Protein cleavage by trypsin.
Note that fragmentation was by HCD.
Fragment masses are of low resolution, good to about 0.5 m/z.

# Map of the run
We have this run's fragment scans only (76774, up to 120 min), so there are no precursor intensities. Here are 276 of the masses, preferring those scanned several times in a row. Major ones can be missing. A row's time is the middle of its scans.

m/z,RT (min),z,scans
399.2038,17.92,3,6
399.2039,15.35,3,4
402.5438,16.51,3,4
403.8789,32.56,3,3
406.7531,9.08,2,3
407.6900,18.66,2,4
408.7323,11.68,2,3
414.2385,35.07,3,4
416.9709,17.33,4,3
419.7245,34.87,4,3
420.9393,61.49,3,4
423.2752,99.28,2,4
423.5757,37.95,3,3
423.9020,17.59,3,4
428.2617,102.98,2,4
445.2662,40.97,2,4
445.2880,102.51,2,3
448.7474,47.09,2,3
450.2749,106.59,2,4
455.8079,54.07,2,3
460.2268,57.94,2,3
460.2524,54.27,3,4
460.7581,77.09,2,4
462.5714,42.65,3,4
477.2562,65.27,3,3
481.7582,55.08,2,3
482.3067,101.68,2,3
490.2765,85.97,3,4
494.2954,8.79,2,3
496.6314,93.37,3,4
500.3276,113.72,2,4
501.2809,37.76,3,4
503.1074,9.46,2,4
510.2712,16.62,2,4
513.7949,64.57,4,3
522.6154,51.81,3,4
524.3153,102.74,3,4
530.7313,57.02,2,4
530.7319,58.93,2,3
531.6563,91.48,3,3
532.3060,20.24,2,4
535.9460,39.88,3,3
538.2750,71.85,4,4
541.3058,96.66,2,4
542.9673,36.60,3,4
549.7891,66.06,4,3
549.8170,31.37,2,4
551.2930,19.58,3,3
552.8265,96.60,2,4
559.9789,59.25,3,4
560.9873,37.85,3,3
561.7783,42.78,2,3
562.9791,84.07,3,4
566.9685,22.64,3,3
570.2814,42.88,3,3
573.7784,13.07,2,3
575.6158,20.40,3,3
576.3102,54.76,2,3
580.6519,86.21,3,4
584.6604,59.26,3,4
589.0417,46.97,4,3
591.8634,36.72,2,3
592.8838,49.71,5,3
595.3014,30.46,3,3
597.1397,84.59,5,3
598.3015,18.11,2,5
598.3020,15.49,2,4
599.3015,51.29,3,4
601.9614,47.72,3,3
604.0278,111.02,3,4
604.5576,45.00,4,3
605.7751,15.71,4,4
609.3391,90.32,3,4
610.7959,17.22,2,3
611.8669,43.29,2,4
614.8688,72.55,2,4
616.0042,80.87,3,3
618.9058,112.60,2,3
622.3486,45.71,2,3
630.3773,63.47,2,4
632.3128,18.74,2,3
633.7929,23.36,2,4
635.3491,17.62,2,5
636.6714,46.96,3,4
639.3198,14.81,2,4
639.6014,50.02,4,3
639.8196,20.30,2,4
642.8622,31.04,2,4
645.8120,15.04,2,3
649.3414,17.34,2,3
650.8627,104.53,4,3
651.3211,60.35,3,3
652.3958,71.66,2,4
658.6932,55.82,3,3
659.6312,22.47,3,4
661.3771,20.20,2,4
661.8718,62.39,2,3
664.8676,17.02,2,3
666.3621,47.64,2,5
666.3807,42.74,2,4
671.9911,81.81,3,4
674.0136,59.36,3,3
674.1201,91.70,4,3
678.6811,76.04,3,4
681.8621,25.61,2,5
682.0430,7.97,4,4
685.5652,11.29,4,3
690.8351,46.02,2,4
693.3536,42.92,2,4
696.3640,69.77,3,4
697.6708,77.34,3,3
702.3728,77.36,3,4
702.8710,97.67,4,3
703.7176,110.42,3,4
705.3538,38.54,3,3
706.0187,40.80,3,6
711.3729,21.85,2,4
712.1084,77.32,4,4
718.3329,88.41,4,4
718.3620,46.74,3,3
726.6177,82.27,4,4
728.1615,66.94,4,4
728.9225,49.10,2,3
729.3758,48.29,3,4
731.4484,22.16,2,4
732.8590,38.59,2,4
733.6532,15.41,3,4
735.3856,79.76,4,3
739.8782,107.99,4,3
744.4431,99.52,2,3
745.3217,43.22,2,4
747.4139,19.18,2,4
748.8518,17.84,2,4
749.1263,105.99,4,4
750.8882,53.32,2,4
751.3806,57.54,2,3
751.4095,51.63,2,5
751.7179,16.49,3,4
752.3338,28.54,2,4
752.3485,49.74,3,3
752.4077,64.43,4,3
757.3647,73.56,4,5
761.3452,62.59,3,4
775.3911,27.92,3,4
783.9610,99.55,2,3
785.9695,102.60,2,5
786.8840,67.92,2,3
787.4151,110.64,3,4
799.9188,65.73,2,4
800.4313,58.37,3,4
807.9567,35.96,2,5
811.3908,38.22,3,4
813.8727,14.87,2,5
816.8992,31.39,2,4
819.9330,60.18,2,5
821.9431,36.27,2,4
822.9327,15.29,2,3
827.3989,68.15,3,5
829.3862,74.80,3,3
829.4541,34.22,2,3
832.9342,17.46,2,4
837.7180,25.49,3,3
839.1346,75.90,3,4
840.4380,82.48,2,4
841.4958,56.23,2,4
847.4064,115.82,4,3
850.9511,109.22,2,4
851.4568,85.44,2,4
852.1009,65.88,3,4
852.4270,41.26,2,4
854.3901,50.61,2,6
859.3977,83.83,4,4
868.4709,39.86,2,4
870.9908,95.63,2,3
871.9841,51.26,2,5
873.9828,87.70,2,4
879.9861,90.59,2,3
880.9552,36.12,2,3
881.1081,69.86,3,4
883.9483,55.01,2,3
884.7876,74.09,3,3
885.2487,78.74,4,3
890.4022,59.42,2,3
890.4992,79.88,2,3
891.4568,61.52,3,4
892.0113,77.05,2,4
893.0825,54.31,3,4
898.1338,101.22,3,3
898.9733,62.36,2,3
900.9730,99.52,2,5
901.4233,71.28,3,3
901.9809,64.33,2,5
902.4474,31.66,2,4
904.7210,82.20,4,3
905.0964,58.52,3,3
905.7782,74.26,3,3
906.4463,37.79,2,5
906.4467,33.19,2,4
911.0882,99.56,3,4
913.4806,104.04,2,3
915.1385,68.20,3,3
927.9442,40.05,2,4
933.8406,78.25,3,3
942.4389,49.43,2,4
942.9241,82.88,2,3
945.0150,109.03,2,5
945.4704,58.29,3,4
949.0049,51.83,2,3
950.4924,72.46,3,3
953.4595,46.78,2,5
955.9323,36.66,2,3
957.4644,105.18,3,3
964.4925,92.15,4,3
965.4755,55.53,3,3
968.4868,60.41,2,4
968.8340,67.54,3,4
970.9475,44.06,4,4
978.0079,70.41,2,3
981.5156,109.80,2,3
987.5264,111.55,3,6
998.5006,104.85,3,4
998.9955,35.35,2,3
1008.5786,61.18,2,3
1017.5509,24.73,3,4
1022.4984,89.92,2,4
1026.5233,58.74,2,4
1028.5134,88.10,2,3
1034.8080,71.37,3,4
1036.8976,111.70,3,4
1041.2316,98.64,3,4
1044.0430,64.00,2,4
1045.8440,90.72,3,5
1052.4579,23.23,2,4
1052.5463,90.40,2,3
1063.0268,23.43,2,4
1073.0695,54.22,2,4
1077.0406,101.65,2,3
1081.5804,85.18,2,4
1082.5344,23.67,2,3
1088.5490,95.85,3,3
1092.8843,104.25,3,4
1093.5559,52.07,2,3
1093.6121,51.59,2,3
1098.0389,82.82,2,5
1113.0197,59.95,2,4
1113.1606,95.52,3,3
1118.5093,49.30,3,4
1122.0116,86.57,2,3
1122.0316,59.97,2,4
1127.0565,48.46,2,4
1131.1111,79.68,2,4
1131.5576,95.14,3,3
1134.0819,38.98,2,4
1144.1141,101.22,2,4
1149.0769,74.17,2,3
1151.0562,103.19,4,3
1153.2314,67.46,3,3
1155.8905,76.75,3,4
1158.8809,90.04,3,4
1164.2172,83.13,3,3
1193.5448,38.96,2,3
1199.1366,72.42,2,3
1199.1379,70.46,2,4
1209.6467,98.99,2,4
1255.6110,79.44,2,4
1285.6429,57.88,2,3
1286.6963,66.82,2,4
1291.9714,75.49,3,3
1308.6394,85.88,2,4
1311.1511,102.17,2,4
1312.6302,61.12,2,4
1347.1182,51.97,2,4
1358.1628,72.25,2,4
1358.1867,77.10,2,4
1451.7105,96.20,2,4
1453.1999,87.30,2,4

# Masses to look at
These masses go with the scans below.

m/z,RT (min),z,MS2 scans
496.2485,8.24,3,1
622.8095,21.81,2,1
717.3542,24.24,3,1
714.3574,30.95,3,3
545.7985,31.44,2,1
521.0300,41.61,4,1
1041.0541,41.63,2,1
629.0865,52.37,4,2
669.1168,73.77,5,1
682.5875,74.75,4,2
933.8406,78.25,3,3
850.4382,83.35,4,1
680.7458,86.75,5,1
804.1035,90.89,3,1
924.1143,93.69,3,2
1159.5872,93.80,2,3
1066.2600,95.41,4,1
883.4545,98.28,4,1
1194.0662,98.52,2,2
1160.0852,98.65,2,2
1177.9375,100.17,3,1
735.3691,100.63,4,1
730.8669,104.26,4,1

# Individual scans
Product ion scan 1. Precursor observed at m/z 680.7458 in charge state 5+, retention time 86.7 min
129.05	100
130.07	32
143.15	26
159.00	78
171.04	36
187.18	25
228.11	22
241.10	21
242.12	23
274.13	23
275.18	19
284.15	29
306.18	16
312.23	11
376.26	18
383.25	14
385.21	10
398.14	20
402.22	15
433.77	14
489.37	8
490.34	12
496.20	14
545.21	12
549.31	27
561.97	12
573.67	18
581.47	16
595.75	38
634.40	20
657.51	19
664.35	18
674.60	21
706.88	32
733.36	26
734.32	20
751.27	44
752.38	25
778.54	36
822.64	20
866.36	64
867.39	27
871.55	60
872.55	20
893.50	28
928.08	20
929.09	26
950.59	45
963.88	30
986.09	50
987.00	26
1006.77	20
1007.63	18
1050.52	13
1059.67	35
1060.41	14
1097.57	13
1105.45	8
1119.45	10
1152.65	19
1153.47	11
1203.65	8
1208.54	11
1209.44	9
Potential peptides:
* LGIVKPWNSTWFANTKEFADN[Deamidated]LDSDFKVR (good, 90%)
Fragment matches:
159.00 imm(W)
866.36 y7
986.09 y17(2+)
950.59 y16(2+)
751.27 y6
171.04 b2
1059.67 y18(2+)
706.88 y18(3+)
963.88 y24(3+)
284.15 b3
893.50 y15(2+)
867.39 y7 13C
549.31 y4
733.36 y6-H2O
752.38 y6 13C
274.13 y2
1006.77 y25(3+)
1152.65 y19(2+)
376.26 y6(2+)
664.35 y5
402.22 y3
383.25 b4
1060.41 b18(2+)
433.77 y7(2+)
490.34 y8(2+)
385.21 y3-NH3

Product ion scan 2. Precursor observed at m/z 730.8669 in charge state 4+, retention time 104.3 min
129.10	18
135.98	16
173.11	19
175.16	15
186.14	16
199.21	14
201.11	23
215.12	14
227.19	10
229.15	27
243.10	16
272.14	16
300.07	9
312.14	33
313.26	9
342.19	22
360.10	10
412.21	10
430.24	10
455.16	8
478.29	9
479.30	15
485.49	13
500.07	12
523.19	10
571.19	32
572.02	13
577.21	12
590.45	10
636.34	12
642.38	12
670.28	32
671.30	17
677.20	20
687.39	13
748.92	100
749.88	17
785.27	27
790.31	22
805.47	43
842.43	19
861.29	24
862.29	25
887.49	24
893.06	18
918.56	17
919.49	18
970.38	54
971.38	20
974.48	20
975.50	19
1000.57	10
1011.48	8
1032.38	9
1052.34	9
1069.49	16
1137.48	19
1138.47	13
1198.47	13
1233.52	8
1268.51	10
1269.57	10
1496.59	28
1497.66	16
Potential peptides:
* DRPMAVDGKVEILPMMYLALSYDHR (firm, 99%)
Fragment matches:
748.92 y12(2+)
970.38 b9
805.47 y13(2+)
312.14 y2
670.28 b6
571.19 b5
1496.59 y12
785.27 b7
862.29 y14(2+)
861.29 y7
790.31 y6
971.38 b9 13C
677.20 y5
974.48 y8
842.43 b8
1137.48 y9
671.30 b6 13C
1497.66 y12 13C
1069.49 b10
135.98 imm(Y)
272.14 b2
175.16 y1
1198.47 b11
572.02 b5 13C
1138.47 y9 13C
500.07 b4
1268.51 y10
1269.57 y10 13C

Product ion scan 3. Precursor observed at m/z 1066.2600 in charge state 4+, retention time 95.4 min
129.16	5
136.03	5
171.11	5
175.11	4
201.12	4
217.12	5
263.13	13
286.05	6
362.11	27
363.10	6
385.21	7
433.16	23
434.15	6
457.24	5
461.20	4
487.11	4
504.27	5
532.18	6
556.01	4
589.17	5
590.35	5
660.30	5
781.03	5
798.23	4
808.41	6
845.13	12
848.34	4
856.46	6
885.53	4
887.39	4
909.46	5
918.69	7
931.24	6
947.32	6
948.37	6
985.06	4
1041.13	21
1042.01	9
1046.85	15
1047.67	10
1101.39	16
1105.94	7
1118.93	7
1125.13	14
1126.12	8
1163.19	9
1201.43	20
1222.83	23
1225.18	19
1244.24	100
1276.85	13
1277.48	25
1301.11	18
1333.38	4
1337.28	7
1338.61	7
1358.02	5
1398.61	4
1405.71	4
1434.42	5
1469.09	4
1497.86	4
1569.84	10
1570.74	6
Potential peptides:
* FDVAVGANDAYGQYDENLVQRVPKDVFM[Oxidation]GVDELQ[Deamidated]VGMR (speculative, 30%)
* FDVAVGANDAYGQYDEN[Deamidated]LVQRVPKDVFM[Oxidation]GVDELQVGMR (speculative, 15%)
* FDVAVGAN[Deamidated]DAYGQYDENLVQRVPKDVFM[Oxidation]GVDELQVGMR (speculative, 15%)
* FDVAVGANDAYGQYDENLVQ[Deamidated]RVPKDVFM[Oxidation]GVDELQVGMR (speculative, 5%)
Fragment matches (first sequence):
1244.24 y33(3+)
362.11 b3
1277.48 y34(3+)
433.16 b4
1301.11 y35(3+) or b35(3+)
263.13 b2
1338.61 y23(2+)
532.18 b5
434.15 b4 13C
589.17 b6
504.27 a5
660.30 b7
136.03 imm(Y)
1398.61 y12
175.11 y1

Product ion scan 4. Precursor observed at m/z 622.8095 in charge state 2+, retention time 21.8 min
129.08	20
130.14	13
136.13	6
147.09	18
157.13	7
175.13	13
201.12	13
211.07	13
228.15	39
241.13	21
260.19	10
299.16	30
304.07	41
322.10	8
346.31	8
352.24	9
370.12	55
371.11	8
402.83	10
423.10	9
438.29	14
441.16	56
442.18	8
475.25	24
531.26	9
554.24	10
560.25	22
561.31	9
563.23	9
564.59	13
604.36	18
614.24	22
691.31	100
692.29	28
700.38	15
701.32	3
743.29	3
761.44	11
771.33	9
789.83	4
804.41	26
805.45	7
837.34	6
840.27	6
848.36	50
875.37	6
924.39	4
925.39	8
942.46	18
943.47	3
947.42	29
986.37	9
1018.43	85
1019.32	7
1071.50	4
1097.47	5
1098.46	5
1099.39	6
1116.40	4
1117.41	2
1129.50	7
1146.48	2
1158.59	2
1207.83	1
Potential peptides:
* [Gln->pyro-Glu]-QEEAISEATRK (firm, 99%)
Fragment matches:
691.31 y6
441.16 b4
370.12 b3
692.29 y6 13C
804.41 y7
475.25 y4
241.13 b2
129.08 y1-H2O
147.09 y1
942.46 b9
604.36 y5
438.29 y8(2+)
554.24 b5
402.83 y7(2+)
352.24 b3-H2O
423.10 b4-H2O
346.31 y6(2+)
371.11 b3 13C
925.39 b9-NH3
442.18 b4 13C
805.45 y7 13C
875.37 y8
1098.46 b10
924.39 b9-H2O
943.47 b9 13C

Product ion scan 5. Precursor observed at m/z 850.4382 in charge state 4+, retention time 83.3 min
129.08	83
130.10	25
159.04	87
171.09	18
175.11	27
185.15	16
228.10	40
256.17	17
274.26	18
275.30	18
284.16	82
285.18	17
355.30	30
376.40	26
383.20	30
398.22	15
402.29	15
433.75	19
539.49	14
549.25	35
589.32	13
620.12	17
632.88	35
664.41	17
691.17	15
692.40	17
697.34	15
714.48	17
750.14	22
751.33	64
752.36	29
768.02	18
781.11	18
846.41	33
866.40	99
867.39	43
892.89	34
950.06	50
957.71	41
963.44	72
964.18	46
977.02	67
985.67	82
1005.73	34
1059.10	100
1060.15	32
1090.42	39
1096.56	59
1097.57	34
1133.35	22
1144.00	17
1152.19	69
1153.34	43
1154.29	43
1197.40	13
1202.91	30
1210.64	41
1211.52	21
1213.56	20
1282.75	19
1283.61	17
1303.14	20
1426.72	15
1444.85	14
Compared with scan 1, the neutral mass is about 0.97 Da lighter. Recurring here: scan 1's y5, y6, y6(2+), y7, y7(2+), y17(2+), y19(2+) and y24(3+).
Potential peptides:
* LGIVKPWNSTWFANTKEFADNLDSDFKVR (firm, 99%)
Fragment matches:
1059.10 y18(2+)
866.40 y7
159.04 imm(W)
985.67 y17(2+)
284.16 b3
963.44 y24(3+)
1152.19 y19(2+)
751.33 y6
1096.56 b10
950.06 y16(2+)
867.39 y7 13C
1210.64 b21(2+)
549.25 y4
892.89 y15(2+)
1097.57 b10 13C
1202.91 y20(2+)
383.20 b4
752.36 y6 13C
175.11 y1
376.40 y6(2+)
1303.14 y22(2+)
433.75 y7(2+)
1282.75 b11
171.09 b2
274.26 y2
664.41 y5
1283.61 b11 13C
1426.72 y12
398.22 b7(2+)
402.29 y3
1444.85 y24(2+)

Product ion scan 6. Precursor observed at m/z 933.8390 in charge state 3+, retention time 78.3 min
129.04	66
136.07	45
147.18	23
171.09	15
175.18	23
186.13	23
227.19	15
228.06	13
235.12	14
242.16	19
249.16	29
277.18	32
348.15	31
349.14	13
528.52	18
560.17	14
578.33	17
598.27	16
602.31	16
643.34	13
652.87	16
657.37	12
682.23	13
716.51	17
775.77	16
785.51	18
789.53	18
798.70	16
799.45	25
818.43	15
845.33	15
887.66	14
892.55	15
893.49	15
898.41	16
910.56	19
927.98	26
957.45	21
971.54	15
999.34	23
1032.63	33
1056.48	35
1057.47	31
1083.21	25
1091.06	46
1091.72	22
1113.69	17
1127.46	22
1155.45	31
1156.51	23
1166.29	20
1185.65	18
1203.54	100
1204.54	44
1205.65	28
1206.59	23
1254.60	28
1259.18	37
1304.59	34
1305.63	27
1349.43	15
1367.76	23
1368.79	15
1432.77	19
Potential peptides:
* GLIGKEEDDVVVIKTPGGEVEFEVIK (firm, 99%)
Fragment matches:
1203.54 y11
129.04 y1-H2O
1204.54 y11 13C
1056.48 b10
1304.59 y12
1155.45 b11
1254.60 b12
1305.63 y12 13C
927.98 parent-H2O(3+)
1083.21 b21(2+)
1367.76 b13
147.18 y1
957.45 b9
1166.29 y21(2+)
1432.77 y13
242.16 y2-H2O
1185.65 y11-H2O
578.33 b11(2+)
598.27 b6
602.31 y11(2+)
652.87 y12(2+)
1368.79 b13 13C
171.09 b2
845.33 y7-H2O
235.12 b5(2+)

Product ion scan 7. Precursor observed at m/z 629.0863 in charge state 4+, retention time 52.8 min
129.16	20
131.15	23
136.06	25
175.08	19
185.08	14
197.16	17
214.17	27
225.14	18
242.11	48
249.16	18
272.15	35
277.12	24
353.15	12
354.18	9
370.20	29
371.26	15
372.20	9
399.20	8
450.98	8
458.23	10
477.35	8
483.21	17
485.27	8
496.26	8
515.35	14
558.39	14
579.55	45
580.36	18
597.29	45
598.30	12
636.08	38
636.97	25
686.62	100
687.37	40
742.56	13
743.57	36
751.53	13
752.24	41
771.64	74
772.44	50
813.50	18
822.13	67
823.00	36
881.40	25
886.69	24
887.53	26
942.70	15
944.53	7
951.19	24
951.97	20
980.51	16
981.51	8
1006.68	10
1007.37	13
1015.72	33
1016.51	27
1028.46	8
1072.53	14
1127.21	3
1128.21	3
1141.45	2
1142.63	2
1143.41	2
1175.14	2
Potential peptides:
* LQQIEEETGLTIEQ[Deamidated]VKDINRR (fair, 70%)
* LQQIEEETGLTIEQVKDIN[Deamidated]RR (speculative, 15%)
* LQQ[Deamidated]IEEETGLTIEQVKDINRR (speculative, 5%)
Fragment matches (first sequence):
686.62 y11(2+)
771.64 y13(2+)
822.13 y14(2+)
242.11 b2
636.08 y10(2+)
743.57 y12(2+)
1015.72 y17(2+)
370.20 b3
214.17 a2
175.08 y1
225.14 b2-NH3
813.50 y14-H2O(2+)
483.21 b4
942.70 y16-H2O(2+)
558.39 y4
515.35 y8(2+) or y13(3+)
1072.53 y18(2+)
353.15 b3-NH3
496.26 y12(3+)
450.98 y7(2+)
1028.46 b9
1141.45 b10

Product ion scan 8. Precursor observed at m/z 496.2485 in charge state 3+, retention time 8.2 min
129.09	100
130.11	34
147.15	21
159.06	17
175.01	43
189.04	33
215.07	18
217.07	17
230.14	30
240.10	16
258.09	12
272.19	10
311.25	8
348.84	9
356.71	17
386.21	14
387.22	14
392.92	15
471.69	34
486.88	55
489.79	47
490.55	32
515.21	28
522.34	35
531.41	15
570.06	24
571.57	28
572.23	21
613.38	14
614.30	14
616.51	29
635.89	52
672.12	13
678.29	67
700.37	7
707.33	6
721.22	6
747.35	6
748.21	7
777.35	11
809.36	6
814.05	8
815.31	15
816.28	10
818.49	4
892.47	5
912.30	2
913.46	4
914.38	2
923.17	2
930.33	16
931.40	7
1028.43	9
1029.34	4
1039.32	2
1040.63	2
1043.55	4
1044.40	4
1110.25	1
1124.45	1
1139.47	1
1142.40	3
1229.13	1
Potential peptides:
* SEKVIDHYENPR (firm, 99%)
Fragment matches:
678.29 y5
486.88 b8(2+)
635.89 y10(2+)
175.01 y1
522.34 y8(2+)
189.04 a2
515.21 y4
571.57 y9(2+)
217.07 b2
930.33 y7
815.31 y6
386.21 y3
258.09 y4(2+)
272.19 y2
348.84 y8(3+)
931.40 y7 13C
700.37 y11(2+)
809.36 b7
1043.55 y8
1142.40 y9
912.30 y7-H2O

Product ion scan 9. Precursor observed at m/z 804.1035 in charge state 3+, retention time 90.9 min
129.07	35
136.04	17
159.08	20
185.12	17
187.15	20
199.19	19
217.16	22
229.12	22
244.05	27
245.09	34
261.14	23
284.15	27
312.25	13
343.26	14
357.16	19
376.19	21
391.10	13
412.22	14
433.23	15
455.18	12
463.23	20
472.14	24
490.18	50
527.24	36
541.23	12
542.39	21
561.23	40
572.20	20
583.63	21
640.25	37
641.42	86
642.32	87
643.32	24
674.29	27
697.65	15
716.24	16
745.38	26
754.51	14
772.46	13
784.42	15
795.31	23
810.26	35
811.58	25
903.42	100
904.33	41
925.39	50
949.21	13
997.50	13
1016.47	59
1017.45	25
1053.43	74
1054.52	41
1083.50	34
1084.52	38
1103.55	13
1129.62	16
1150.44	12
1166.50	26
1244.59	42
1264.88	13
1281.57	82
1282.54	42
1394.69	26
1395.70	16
Potential peptides:
* N[Deamidated]GLRVTPADQIDIITGALAGTANK (good, 85%)
Fragment matches:
903.42 y10
642.32 b6
641.42 b12(2+)
1281.57 b12
1053.43 b10
1016.47 y11
925.39 b9 or b18(2+)
490.18 y5
1282.54 b12 13C
1244.59 y13
904.33 y10 13C
1054.52 b10 13C
561.23 y6
527.24 b10(2+)
810.26 b8
129.07 y1-H2O
674.29 y7
244.05 y2-NH3
745.38 y8
1166.50 b11
1394.69 b13
1017.45 y11 13C
643.32 b6 13C
472.14 y5-H2O
261.14 y2
217.16 y4(2+)
583.63 b11(2+)
463.23 b9(2+)
1129.62 y12
1395.70 b13 13C
433.23 y4
784.42 y9-H2O
697.65 b13(2+)
754.51 b14(2+)
541.23 b5

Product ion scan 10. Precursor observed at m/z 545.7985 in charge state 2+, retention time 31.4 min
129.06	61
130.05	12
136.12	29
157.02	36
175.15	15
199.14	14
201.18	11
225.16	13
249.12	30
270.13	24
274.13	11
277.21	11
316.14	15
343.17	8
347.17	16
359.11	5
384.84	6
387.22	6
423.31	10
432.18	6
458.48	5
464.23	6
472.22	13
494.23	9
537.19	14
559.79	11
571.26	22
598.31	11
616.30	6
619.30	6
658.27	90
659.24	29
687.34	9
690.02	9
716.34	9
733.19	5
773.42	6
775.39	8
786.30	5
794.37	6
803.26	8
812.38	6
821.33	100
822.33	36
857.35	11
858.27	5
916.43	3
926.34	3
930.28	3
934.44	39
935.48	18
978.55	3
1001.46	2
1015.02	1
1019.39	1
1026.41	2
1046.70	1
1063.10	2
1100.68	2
Potential peptides:
* GVLYSVRPEA (firm, 99%)
Fragment matches:
821.33 y7
658.27 y6
129.06 a2
934.44 y8
157.02 b2
822.33 y7 13C
136.12 imm(Y)
659.24 y6 13C
270.13 b3
571.26 y5
935.48 y8 13C
316.14 y3
472.22 y4
277.21 y5-H2O(2+)
803.26 y7-H2O
775.39 b7
619.30 b6
916.43 y8-H2O
1001.46 b9

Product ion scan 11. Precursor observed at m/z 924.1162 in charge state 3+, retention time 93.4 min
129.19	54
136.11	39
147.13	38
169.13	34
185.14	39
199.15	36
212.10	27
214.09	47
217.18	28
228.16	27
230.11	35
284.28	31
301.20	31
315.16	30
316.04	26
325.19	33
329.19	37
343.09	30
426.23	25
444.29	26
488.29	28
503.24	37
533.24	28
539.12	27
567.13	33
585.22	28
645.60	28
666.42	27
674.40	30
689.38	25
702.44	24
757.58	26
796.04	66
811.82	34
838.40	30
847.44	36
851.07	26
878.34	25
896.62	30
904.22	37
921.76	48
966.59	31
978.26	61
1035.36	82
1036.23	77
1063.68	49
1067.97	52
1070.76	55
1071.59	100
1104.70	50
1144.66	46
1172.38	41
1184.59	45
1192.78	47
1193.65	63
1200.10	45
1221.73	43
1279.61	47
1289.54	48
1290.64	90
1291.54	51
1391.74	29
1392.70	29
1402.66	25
Potential peptides:
* VNDGPFADFNGVVEEVDYEK[Carbamyl]SRLK (fair, 75%)
Fragment matches:
1035.36 y17(2+)
796.04 b15(2+) or y20(3+)
978.26 y16(2+)
129.19 y1-H2O
214.09 b2
1279.61 y22(2+)
1144.66 y19(2+)
1221.73 y21(2+)
136.11 imm(Y)
147.13 y1
329.19 b3
503.24 y4
847.44 y14(2+)
301.20 a3
966.59 y7
674.40 y5
757.58 y19-H2O(3+)

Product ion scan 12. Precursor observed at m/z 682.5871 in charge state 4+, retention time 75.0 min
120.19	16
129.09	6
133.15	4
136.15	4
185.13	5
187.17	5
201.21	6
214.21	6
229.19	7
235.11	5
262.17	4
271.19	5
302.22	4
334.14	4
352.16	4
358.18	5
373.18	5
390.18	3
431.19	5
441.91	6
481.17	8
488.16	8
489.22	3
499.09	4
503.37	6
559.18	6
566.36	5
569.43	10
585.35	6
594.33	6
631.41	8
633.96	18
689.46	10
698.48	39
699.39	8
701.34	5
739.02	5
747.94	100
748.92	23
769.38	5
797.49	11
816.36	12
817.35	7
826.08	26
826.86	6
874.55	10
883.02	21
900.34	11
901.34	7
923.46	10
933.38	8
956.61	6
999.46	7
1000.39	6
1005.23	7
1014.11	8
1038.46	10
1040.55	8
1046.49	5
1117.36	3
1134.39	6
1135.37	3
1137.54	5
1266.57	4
Potential peptides:
* VNDGPFADFNGVVEEVDYEKSRLK (firm, 99%)
Fragment matches:
747.94 y12(2+)
698.48 y11(2+)
826.08 y14(2+)
883.02 y15(2+)
633.96 y10(2+)
120.19 imm(F)
816.36 b8
797.49 y13(2+)
1038.46 y8
923.46 y7
569.43 y9(2+)
1014.11 y17(2+)
631.41 y5
817.35 b8 13C
214.21 b2
1134.39 b11
956.61 y16(2+)
503.37 y4
129.09 y1-H2O
1137.54 y9
701.34 b7
1266.57 y10
136.15 imm(Y)
1135.37 b11 13C
1117.36 b11-NH3

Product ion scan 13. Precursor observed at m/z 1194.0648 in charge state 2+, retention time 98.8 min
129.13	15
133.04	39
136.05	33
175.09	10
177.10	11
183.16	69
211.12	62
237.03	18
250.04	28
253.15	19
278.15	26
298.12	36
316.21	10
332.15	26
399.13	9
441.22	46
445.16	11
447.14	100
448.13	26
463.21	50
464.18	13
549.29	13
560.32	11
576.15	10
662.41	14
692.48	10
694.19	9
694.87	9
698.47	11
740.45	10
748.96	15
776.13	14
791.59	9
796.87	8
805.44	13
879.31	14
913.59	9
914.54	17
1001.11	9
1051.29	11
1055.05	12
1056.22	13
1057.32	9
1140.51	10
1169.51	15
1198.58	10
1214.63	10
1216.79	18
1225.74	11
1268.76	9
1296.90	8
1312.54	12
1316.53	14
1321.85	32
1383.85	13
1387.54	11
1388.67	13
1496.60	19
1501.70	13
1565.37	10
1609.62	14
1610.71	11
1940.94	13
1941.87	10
Potential peptides:
* NYYPTTDGREDAIIM[Oxidation]ALPISM (firm, 99%)
Fragment matches:
447.14 y4
441.22 b3
136.05 imm(Y)
250.04 a2
332.15 y3-H2O
448.13 y4 13C
278.15 b2
1496.60 b13
237.03 y2
914.54 b16(2+)
1169.51 a10
748.96 b13(2+)
1609.62 b14
805.44 b14(2+)
1940.94 b17
1312.54 b11
1610.71 b14 13C
560.32 y5
1051.29 b9-NH3
692.48 b12(2+)
1941.87 b17 13C
740.45 b6

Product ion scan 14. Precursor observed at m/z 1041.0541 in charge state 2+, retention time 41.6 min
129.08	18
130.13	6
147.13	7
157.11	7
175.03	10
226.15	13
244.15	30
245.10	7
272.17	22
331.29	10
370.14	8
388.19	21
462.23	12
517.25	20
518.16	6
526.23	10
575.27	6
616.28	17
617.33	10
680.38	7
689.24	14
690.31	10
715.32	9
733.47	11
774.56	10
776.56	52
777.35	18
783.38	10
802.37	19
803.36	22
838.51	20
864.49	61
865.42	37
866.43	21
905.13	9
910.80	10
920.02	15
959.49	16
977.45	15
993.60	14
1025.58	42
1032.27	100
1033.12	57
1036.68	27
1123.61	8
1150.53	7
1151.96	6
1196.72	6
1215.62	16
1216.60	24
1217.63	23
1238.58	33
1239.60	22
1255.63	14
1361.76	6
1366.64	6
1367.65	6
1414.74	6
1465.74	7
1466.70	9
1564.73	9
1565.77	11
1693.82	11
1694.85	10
Potential peptides:
* RNALAYLAYSDKVVEGSPK (firm, 99%)
Fragment matches:
1032.27 parent-H2O(2+)
1238.58 b11
244.15 y2
1239.60 b11 13C
388.19 y4
517.25 y5
802.37 b7
129.08 a1 or y1-H2O
616.28 y6
689.24 b6
226.15 y2-H2O
733.47 b13(2+)
1693.82 b15
1565.77 b14 13C
526.23 b5
331.29 y3
1694.85 b15 13C
1564.73 b14
715.32 y7
370.14 y4-H2O
1123.61 b10
147.13 y1
1465.74 b13
518.16 y5 13C
1366.64 b12

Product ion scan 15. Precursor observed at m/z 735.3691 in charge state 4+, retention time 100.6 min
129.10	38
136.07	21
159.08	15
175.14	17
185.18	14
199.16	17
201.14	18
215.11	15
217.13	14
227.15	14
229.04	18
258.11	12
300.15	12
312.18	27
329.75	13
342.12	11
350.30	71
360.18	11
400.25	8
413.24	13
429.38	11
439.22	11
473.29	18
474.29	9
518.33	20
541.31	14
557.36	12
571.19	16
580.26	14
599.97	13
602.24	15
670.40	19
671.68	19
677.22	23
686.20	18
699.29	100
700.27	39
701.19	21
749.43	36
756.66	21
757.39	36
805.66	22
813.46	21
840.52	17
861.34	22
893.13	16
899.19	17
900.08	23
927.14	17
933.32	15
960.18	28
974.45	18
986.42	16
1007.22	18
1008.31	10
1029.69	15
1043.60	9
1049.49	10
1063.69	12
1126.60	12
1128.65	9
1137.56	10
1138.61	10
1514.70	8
Potential peptides:
* DRPMAVDGKVEILPMM[Oxidation]YLALSYDHR at M+2 (tentative, 50%)
* DRPMAVDGKVEILPM[Oxidation]MYLALSYDHR at M+2 (tentative, 45%)
Fragment matches (first sequence):
699.29 y17(3+)
312.18 y2
677.22 y5
861.34 y7
813.46 y13(2+)
756.66 y19(3+) or y12(2+)
136.07 imm(Y)
670.40 b6
974.45 y8
175.14 y1
571.19 b5
1029.69 b18-H2O(2+)
185.18 b3(2+)
580.26 y14(3+)
599.97 b11(2+)
1137.56 y9

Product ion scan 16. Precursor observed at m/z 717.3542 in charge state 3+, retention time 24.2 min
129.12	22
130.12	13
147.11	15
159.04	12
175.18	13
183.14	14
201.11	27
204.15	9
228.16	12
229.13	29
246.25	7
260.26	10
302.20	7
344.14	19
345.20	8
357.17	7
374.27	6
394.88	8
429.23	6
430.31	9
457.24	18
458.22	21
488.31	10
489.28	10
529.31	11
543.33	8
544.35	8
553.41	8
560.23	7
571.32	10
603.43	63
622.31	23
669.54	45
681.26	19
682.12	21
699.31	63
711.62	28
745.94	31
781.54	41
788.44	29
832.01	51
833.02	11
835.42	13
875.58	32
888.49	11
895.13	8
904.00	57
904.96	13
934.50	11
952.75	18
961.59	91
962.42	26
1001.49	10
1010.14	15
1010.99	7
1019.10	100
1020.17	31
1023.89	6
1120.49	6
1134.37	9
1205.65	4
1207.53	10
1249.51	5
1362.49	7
Potential peptides:
* LDDGSTAESTRN[Deamidated]NGKPALFR (tentative, 45%)
* LDDGSTAESTRNN[Deamidated]GKPALFR (speculative, 30%)
Fragment matches (first sequence):
1019.10 y19(2+)
961.59 y18(2+)
603.43 y5
904.00 y17(2+)
832.01 y15(2+)
781.54 y14(2+)
875.58 y16(2+)
745.94 y13(2+)
788.44 y7
229.13 b2
711.62 parent-H2O(3+)
201.11 a2 or b4(2+)
681.26 y12(2+)
344.14 b3
1010.14 y19-H2O(2+)
175.18 y1
571.32 b6-H2O
489.28 b10(2+) or y4-NH3
488.31 b5 or y4-H2O
895.13 y17-H2O(2+)
394.88 y7(2+)
1362.49 b13
302.20 y5(2+)

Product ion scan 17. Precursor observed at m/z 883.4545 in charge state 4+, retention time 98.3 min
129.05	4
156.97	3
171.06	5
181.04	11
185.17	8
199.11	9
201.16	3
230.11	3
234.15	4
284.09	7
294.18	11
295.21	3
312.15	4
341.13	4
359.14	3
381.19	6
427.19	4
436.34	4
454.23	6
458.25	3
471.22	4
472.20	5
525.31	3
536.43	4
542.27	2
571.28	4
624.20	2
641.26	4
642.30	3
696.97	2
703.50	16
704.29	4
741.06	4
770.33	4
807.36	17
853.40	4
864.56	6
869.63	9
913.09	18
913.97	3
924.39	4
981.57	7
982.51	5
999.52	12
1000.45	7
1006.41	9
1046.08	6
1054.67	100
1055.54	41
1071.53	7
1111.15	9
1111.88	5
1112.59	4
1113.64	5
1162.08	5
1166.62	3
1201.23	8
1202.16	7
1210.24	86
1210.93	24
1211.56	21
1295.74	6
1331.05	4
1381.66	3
Potential peptides:
* IASSIVAQTAGIPTLPWSGSGLRVDWQENDFSK (firm, 99%)
Fragment matches:
1054.67 y18(2+) or b22(2+)
1210.24 y21(2+)
913.09 y16(2+)
807.36 y21(3+)
999.52 b11
869.63 y15(2+)
1111.15 y19(2+)
1006.41 y17(2+)
185.17 b2
1000.45 b11 13C
381.19 y3
454.23 b5-H2O
472.20 b5
571.28 b6
770.33 b8
341.13 b4-H2O
129.05 y1-H2O
853.40 b9-H2O
1112.59 b12
234.15 y2
359.14 b4

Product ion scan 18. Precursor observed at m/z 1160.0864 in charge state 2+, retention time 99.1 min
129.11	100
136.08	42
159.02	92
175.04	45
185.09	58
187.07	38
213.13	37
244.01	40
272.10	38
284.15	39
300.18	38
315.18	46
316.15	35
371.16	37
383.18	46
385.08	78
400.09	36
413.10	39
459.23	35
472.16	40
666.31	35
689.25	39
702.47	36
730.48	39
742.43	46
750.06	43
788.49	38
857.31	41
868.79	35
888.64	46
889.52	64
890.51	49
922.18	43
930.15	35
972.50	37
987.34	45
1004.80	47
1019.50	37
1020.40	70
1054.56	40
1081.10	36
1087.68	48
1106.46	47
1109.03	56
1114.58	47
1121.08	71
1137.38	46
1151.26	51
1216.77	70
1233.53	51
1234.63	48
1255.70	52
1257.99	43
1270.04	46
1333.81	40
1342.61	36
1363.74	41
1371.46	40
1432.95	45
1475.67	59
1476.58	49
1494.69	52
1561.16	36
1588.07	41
Potential peptides:
* LASQLSGWELNVMTVDDLQAK at M+1 (fair, 80%)
* LASQLSGWELN[Deamidated]VMTVDDLQAK (speculative, 5%)
Fragment matches (first sequence):
159.02 imm(W)
1020.40 y9
889.52 y8
1475.67 y13
185.09 b2
1233.53 y11
1476.58 y13 13C
1234.63 y11 13C
383.18 b4-NH3
244.01 a3
689.25 y6
788.49 y7
272.10 b3
972.50 b9
400.09 b4
459.23 y4

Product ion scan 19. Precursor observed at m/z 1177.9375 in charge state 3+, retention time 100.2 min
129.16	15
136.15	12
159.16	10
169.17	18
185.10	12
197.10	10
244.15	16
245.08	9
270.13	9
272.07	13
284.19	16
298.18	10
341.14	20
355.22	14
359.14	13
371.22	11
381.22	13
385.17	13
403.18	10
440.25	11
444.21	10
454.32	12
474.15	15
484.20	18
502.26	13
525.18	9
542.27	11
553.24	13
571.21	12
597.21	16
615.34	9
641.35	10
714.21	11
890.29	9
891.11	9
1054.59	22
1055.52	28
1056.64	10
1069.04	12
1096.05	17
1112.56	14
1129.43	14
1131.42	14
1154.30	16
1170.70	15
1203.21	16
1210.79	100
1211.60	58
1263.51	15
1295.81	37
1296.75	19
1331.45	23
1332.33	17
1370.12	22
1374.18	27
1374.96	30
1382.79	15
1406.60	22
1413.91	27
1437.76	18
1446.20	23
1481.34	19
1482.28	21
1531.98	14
Compared with scan 17, this peptide measures about 1.00 Da heavier. Shared peaks include scan 17's b2, b4, b6, b12 and y3.
Potential peptides:
* IASSIVAQTAGIPTLPWSGSGLRVDWQEN[Deamidated]DFSK (tentative, 55%)
* IASSIVAQTAGIPTLPWSGSGLRVDWQ[Deamidated]ENDFSK (speculative, 25%)
Fragment matches (first sequence):
1210.79 y21(2+)
1295.81 y23(2+)
1331.45 y24(2+)
1446.20 y26(2+)
1054.59 y8 or b22(2+)
341.14 b4-H2O
1481.34 y27(2+)
244.15 a3
129.16 y1-H2O
1112.56 b12
381.22 y3
359.14 b4
272.07 b3
553.24 b6-H2O
454.32 b5-H2O
185.10 b2
571.21 b6
159.16 imm(W)

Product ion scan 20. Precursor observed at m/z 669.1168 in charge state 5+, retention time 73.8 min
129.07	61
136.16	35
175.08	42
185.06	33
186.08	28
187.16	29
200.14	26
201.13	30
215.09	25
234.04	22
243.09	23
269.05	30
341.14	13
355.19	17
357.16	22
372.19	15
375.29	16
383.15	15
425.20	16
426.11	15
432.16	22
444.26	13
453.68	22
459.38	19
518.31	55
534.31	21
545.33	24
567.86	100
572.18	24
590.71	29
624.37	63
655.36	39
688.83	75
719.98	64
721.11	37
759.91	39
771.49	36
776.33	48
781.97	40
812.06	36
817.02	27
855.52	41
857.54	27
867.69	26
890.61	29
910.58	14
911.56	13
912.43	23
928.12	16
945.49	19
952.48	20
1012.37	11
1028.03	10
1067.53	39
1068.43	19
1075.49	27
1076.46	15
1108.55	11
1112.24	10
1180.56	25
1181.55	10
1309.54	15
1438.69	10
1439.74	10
Potential peptides:
* HMTADAAAHEVIEGQASALEELDDEYLKER (firm, 99%)
Fragment matches:
567.86 b11(2+)
688.83 b13(2+)
719.98 y11(2+)
624.37 b12(2+)
518.31 b10(2+)
776.33 y12(2+)
175.08 y1
855.52 y14(2+)
1067.53 y8
655.36 y10(2+)
812.06 y13(2+)
136.16 imm(Y)
269.05 b2
590.71 y9(2+)
817.02 b16(2+)
1180.56 y9
545.33 y4
432.16 y3
453.68 b9(2+)
534.31 y8(2+)
952.48 y7
1068.43 y8 13C
1309.54 y10
1181.55 y9 13C
1439.74 y11 13C
1438.69 y11

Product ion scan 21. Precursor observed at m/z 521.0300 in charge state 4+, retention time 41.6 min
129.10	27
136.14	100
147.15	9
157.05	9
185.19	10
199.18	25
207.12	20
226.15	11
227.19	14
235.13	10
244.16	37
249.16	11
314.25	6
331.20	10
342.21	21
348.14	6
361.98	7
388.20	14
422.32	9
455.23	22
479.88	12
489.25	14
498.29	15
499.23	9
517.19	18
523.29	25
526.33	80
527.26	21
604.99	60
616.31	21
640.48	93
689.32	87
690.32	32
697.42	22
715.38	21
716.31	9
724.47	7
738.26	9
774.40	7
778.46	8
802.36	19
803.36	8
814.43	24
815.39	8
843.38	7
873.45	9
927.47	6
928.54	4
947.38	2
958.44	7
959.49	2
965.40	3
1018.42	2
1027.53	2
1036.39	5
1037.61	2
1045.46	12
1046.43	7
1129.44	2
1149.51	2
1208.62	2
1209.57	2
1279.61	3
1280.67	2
Same neutral mass as scan 14, in a different charge state and at about the same time. The peaks in common include scan 14's b7, y1, y2, y3, y4, y5, y6 and y7.
Potential peptides:
* RNALAYLAYSDKVVEGSPK (firm, 99%)
Fragment matches:
136.14 imm(Y)
640.48 y12(2+)
689.32 b6
526.33 b5
604.99 y11(2+)
244.16 y2
690.32 b6 13C
129.10 a1 or y1-H2O
523.29 y10(2+)
455.23 b4
342.21 b3
715.38 y7
616.31 y6
527.26 b5 13C
802.36 b7
517.19 y5
498.29 a5
388.20 y4
227.19 y2-NH3
489.25 b13(3+)
1045.46 y10
479.88 y9(2+)
226.15 y2-H2O
331.20 y3
422.32 y8(2+)
716.31 y7 13C
147.15 y1
873.45 b8
803.36 b7 13C
778.46 y14(2+)
724.47 b13-H2O(2+)
958.44 y9
843.38 y8
1046.43 y10 13C
1036.39 b9
1279.61 y12
959.49 y9 13C
1208.62 y11
1027.53 y10-H2O
1280.67 y12 13C

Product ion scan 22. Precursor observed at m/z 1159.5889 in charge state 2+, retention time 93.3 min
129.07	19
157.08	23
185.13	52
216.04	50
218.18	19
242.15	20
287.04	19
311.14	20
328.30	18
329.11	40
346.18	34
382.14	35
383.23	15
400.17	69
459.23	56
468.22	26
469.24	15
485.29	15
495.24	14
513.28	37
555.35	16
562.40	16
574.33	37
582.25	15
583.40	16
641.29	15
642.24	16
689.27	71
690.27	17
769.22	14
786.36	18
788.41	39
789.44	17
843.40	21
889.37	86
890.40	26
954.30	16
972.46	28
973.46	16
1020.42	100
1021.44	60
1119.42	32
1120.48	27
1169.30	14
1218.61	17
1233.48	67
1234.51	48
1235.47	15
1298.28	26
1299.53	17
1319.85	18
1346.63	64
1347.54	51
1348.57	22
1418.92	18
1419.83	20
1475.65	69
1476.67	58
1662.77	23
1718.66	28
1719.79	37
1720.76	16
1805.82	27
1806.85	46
Potential peptides:
* LASQLSGWELNVMTVDDLQAK (firm, 99%)
Fragment matches:
1020.42 y9
889.37 y8
689.27 y6
400.17 b4
1475.65 y13
1233.48 y11
1346.63 y12
1021.44 y9 13C
1476.67 y13 13C
459.23 y4
185.13 b2
1347.54 y12 13C
1234.51 y11 13C
329.11 y3-NH3
788.41 y7
574.33 y5
1719.79 y15 13C
513.28 b5
382.14 b4-H2O
346.18 y3
1119.42 y10
972.46 b9
1718.66 y15
1805.82 y16
1120.48 y10 13C
890.40 y8 13C
157.08 a2
843.40 b8
218.18 y2
129.07 y1-H2O
690.27 y6 13C
789.44 y7 13C
954.30 b9-H2O
973.46 b9 13C
582.25 b6-H2O
485.29 a5
495.24 b5-H2O

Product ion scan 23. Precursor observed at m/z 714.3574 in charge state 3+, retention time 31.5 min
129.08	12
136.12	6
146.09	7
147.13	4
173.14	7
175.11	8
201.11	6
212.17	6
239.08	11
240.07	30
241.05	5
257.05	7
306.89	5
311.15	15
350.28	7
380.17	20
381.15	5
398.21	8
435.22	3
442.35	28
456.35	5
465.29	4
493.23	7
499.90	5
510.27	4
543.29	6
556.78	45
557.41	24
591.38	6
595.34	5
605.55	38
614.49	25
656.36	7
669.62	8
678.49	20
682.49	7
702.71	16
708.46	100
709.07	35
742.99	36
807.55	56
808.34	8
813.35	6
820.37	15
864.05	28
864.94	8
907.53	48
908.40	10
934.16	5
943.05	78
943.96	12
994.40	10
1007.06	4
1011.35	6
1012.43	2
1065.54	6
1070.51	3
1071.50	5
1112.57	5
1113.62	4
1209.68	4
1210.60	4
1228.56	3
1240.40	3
Potential peptides:
* QQASLEEQN[Deamidated]NDALSPAIRR (fair, 80%)
* QQASLEEQNN[Deamidated]DALSPAIRR (speculative, 10%)
Fragment matches (first sequence):
708.46 parent-H2O(3+)
943.05 y17(2+)
807.55 y14(2+)
907.53 y16(2+)
556.78 y10(2+)
605.55 y16(3+) or y11-H2O(2+)
742.99 y13(2+)
240.07 b2-NH3
442.35 y8(2+)
864.05 y15(2+)
614.49 y11(2+)
678.49 y12(2+)
311.15 b3-NH3
129.08 b2(2+)
239.08 b2-H2O
398.21 b4-NH3
175.11 y1
656.36 b12-H2O(2+)
257.05 b2
682.49 y6-NH3
350.28 y6(2+)
1011.35 b9-H2O
499.90 y9(2+)
595.34 y5-NH3
306.89 y5(2+)
1112.57 y10
1007.06 y18(2+)
510.27 b5-H2O
1210.60 y11-NH3
1113.62 y10 13C
1209.68 y11-H2O

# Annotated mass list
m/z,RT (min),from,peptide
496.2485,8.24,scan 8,SEKVIDHYENPR
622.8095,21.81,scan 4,[Gln->pyro-Glu]-QEEAISEATRK
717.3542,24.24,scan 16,LDDGSTAESTRN[Deamidated]NGKPALFR (only a guess)
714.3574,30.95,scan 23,QQASLEEQN[Deamidated]NDALSPAIRR (site uncertain)
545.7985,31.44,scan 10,GVLYSVRPEA
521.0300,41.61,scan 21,RNALAYLAYSDKVVEGSPK
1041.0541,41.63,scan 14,RNALAYLAYSDKVVEGSPK
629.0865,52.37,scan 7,LQQIEEETGLTIEQ[Deamidated]VKDINRR (site uncertain)
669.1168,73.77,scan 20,HMTADAAAHEVIEGQASALEELDDEYLKER
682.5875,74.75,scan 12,VNDGPFADFNGVVEEVDYEKSRLK
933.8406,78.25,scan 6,GLIGKEEDDVVVIKTPGGEVEFEVIK
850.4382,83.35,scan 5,LGIVKPWNSTWFANTKEFADNLDSDFKVR
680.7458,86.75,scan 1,LGIVKPWNSTWFANTKEFADN[Deamidated]LDSDFKVR
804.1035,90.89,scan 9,N[Deamidated]GLRVTPADQIDIITGALAGTANK
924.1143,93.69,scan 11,VNDGPFADFNGVVEEVDYEK[Carbamyl]SRLK (uncertain)
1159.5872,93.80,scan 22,LASQLSGWELNVMTVDDLQAK
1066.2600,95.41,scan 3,FDVAVGANDAYGQYDENLVQRVPKDVFM[Oxidation]GVDELQ[Deamidated]VGMR (only a guess)
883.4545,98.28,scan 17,IASSIVAQTAGIPTLPWSGSGLRVDWQENDFSK
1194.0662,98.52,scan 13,NYYPTTDGREDAIIM[Oxidation]ALPISM
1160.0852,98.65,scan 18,LASQLSGWELNVMTVDDLQAK at M+1 (uncertain)
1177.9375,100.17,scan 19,IASSIVAQTAGIPTLPWSGSGLRVDWQEN[Deamidated]DFSK (uncertain)
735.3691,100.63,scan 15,DRPMAVDGKVEILPMM[Oxidation]YLALSYDHR at M+2 (site uncertain)
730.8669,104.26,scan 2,DRPMAVDGKVEILPMMYLALSYDHR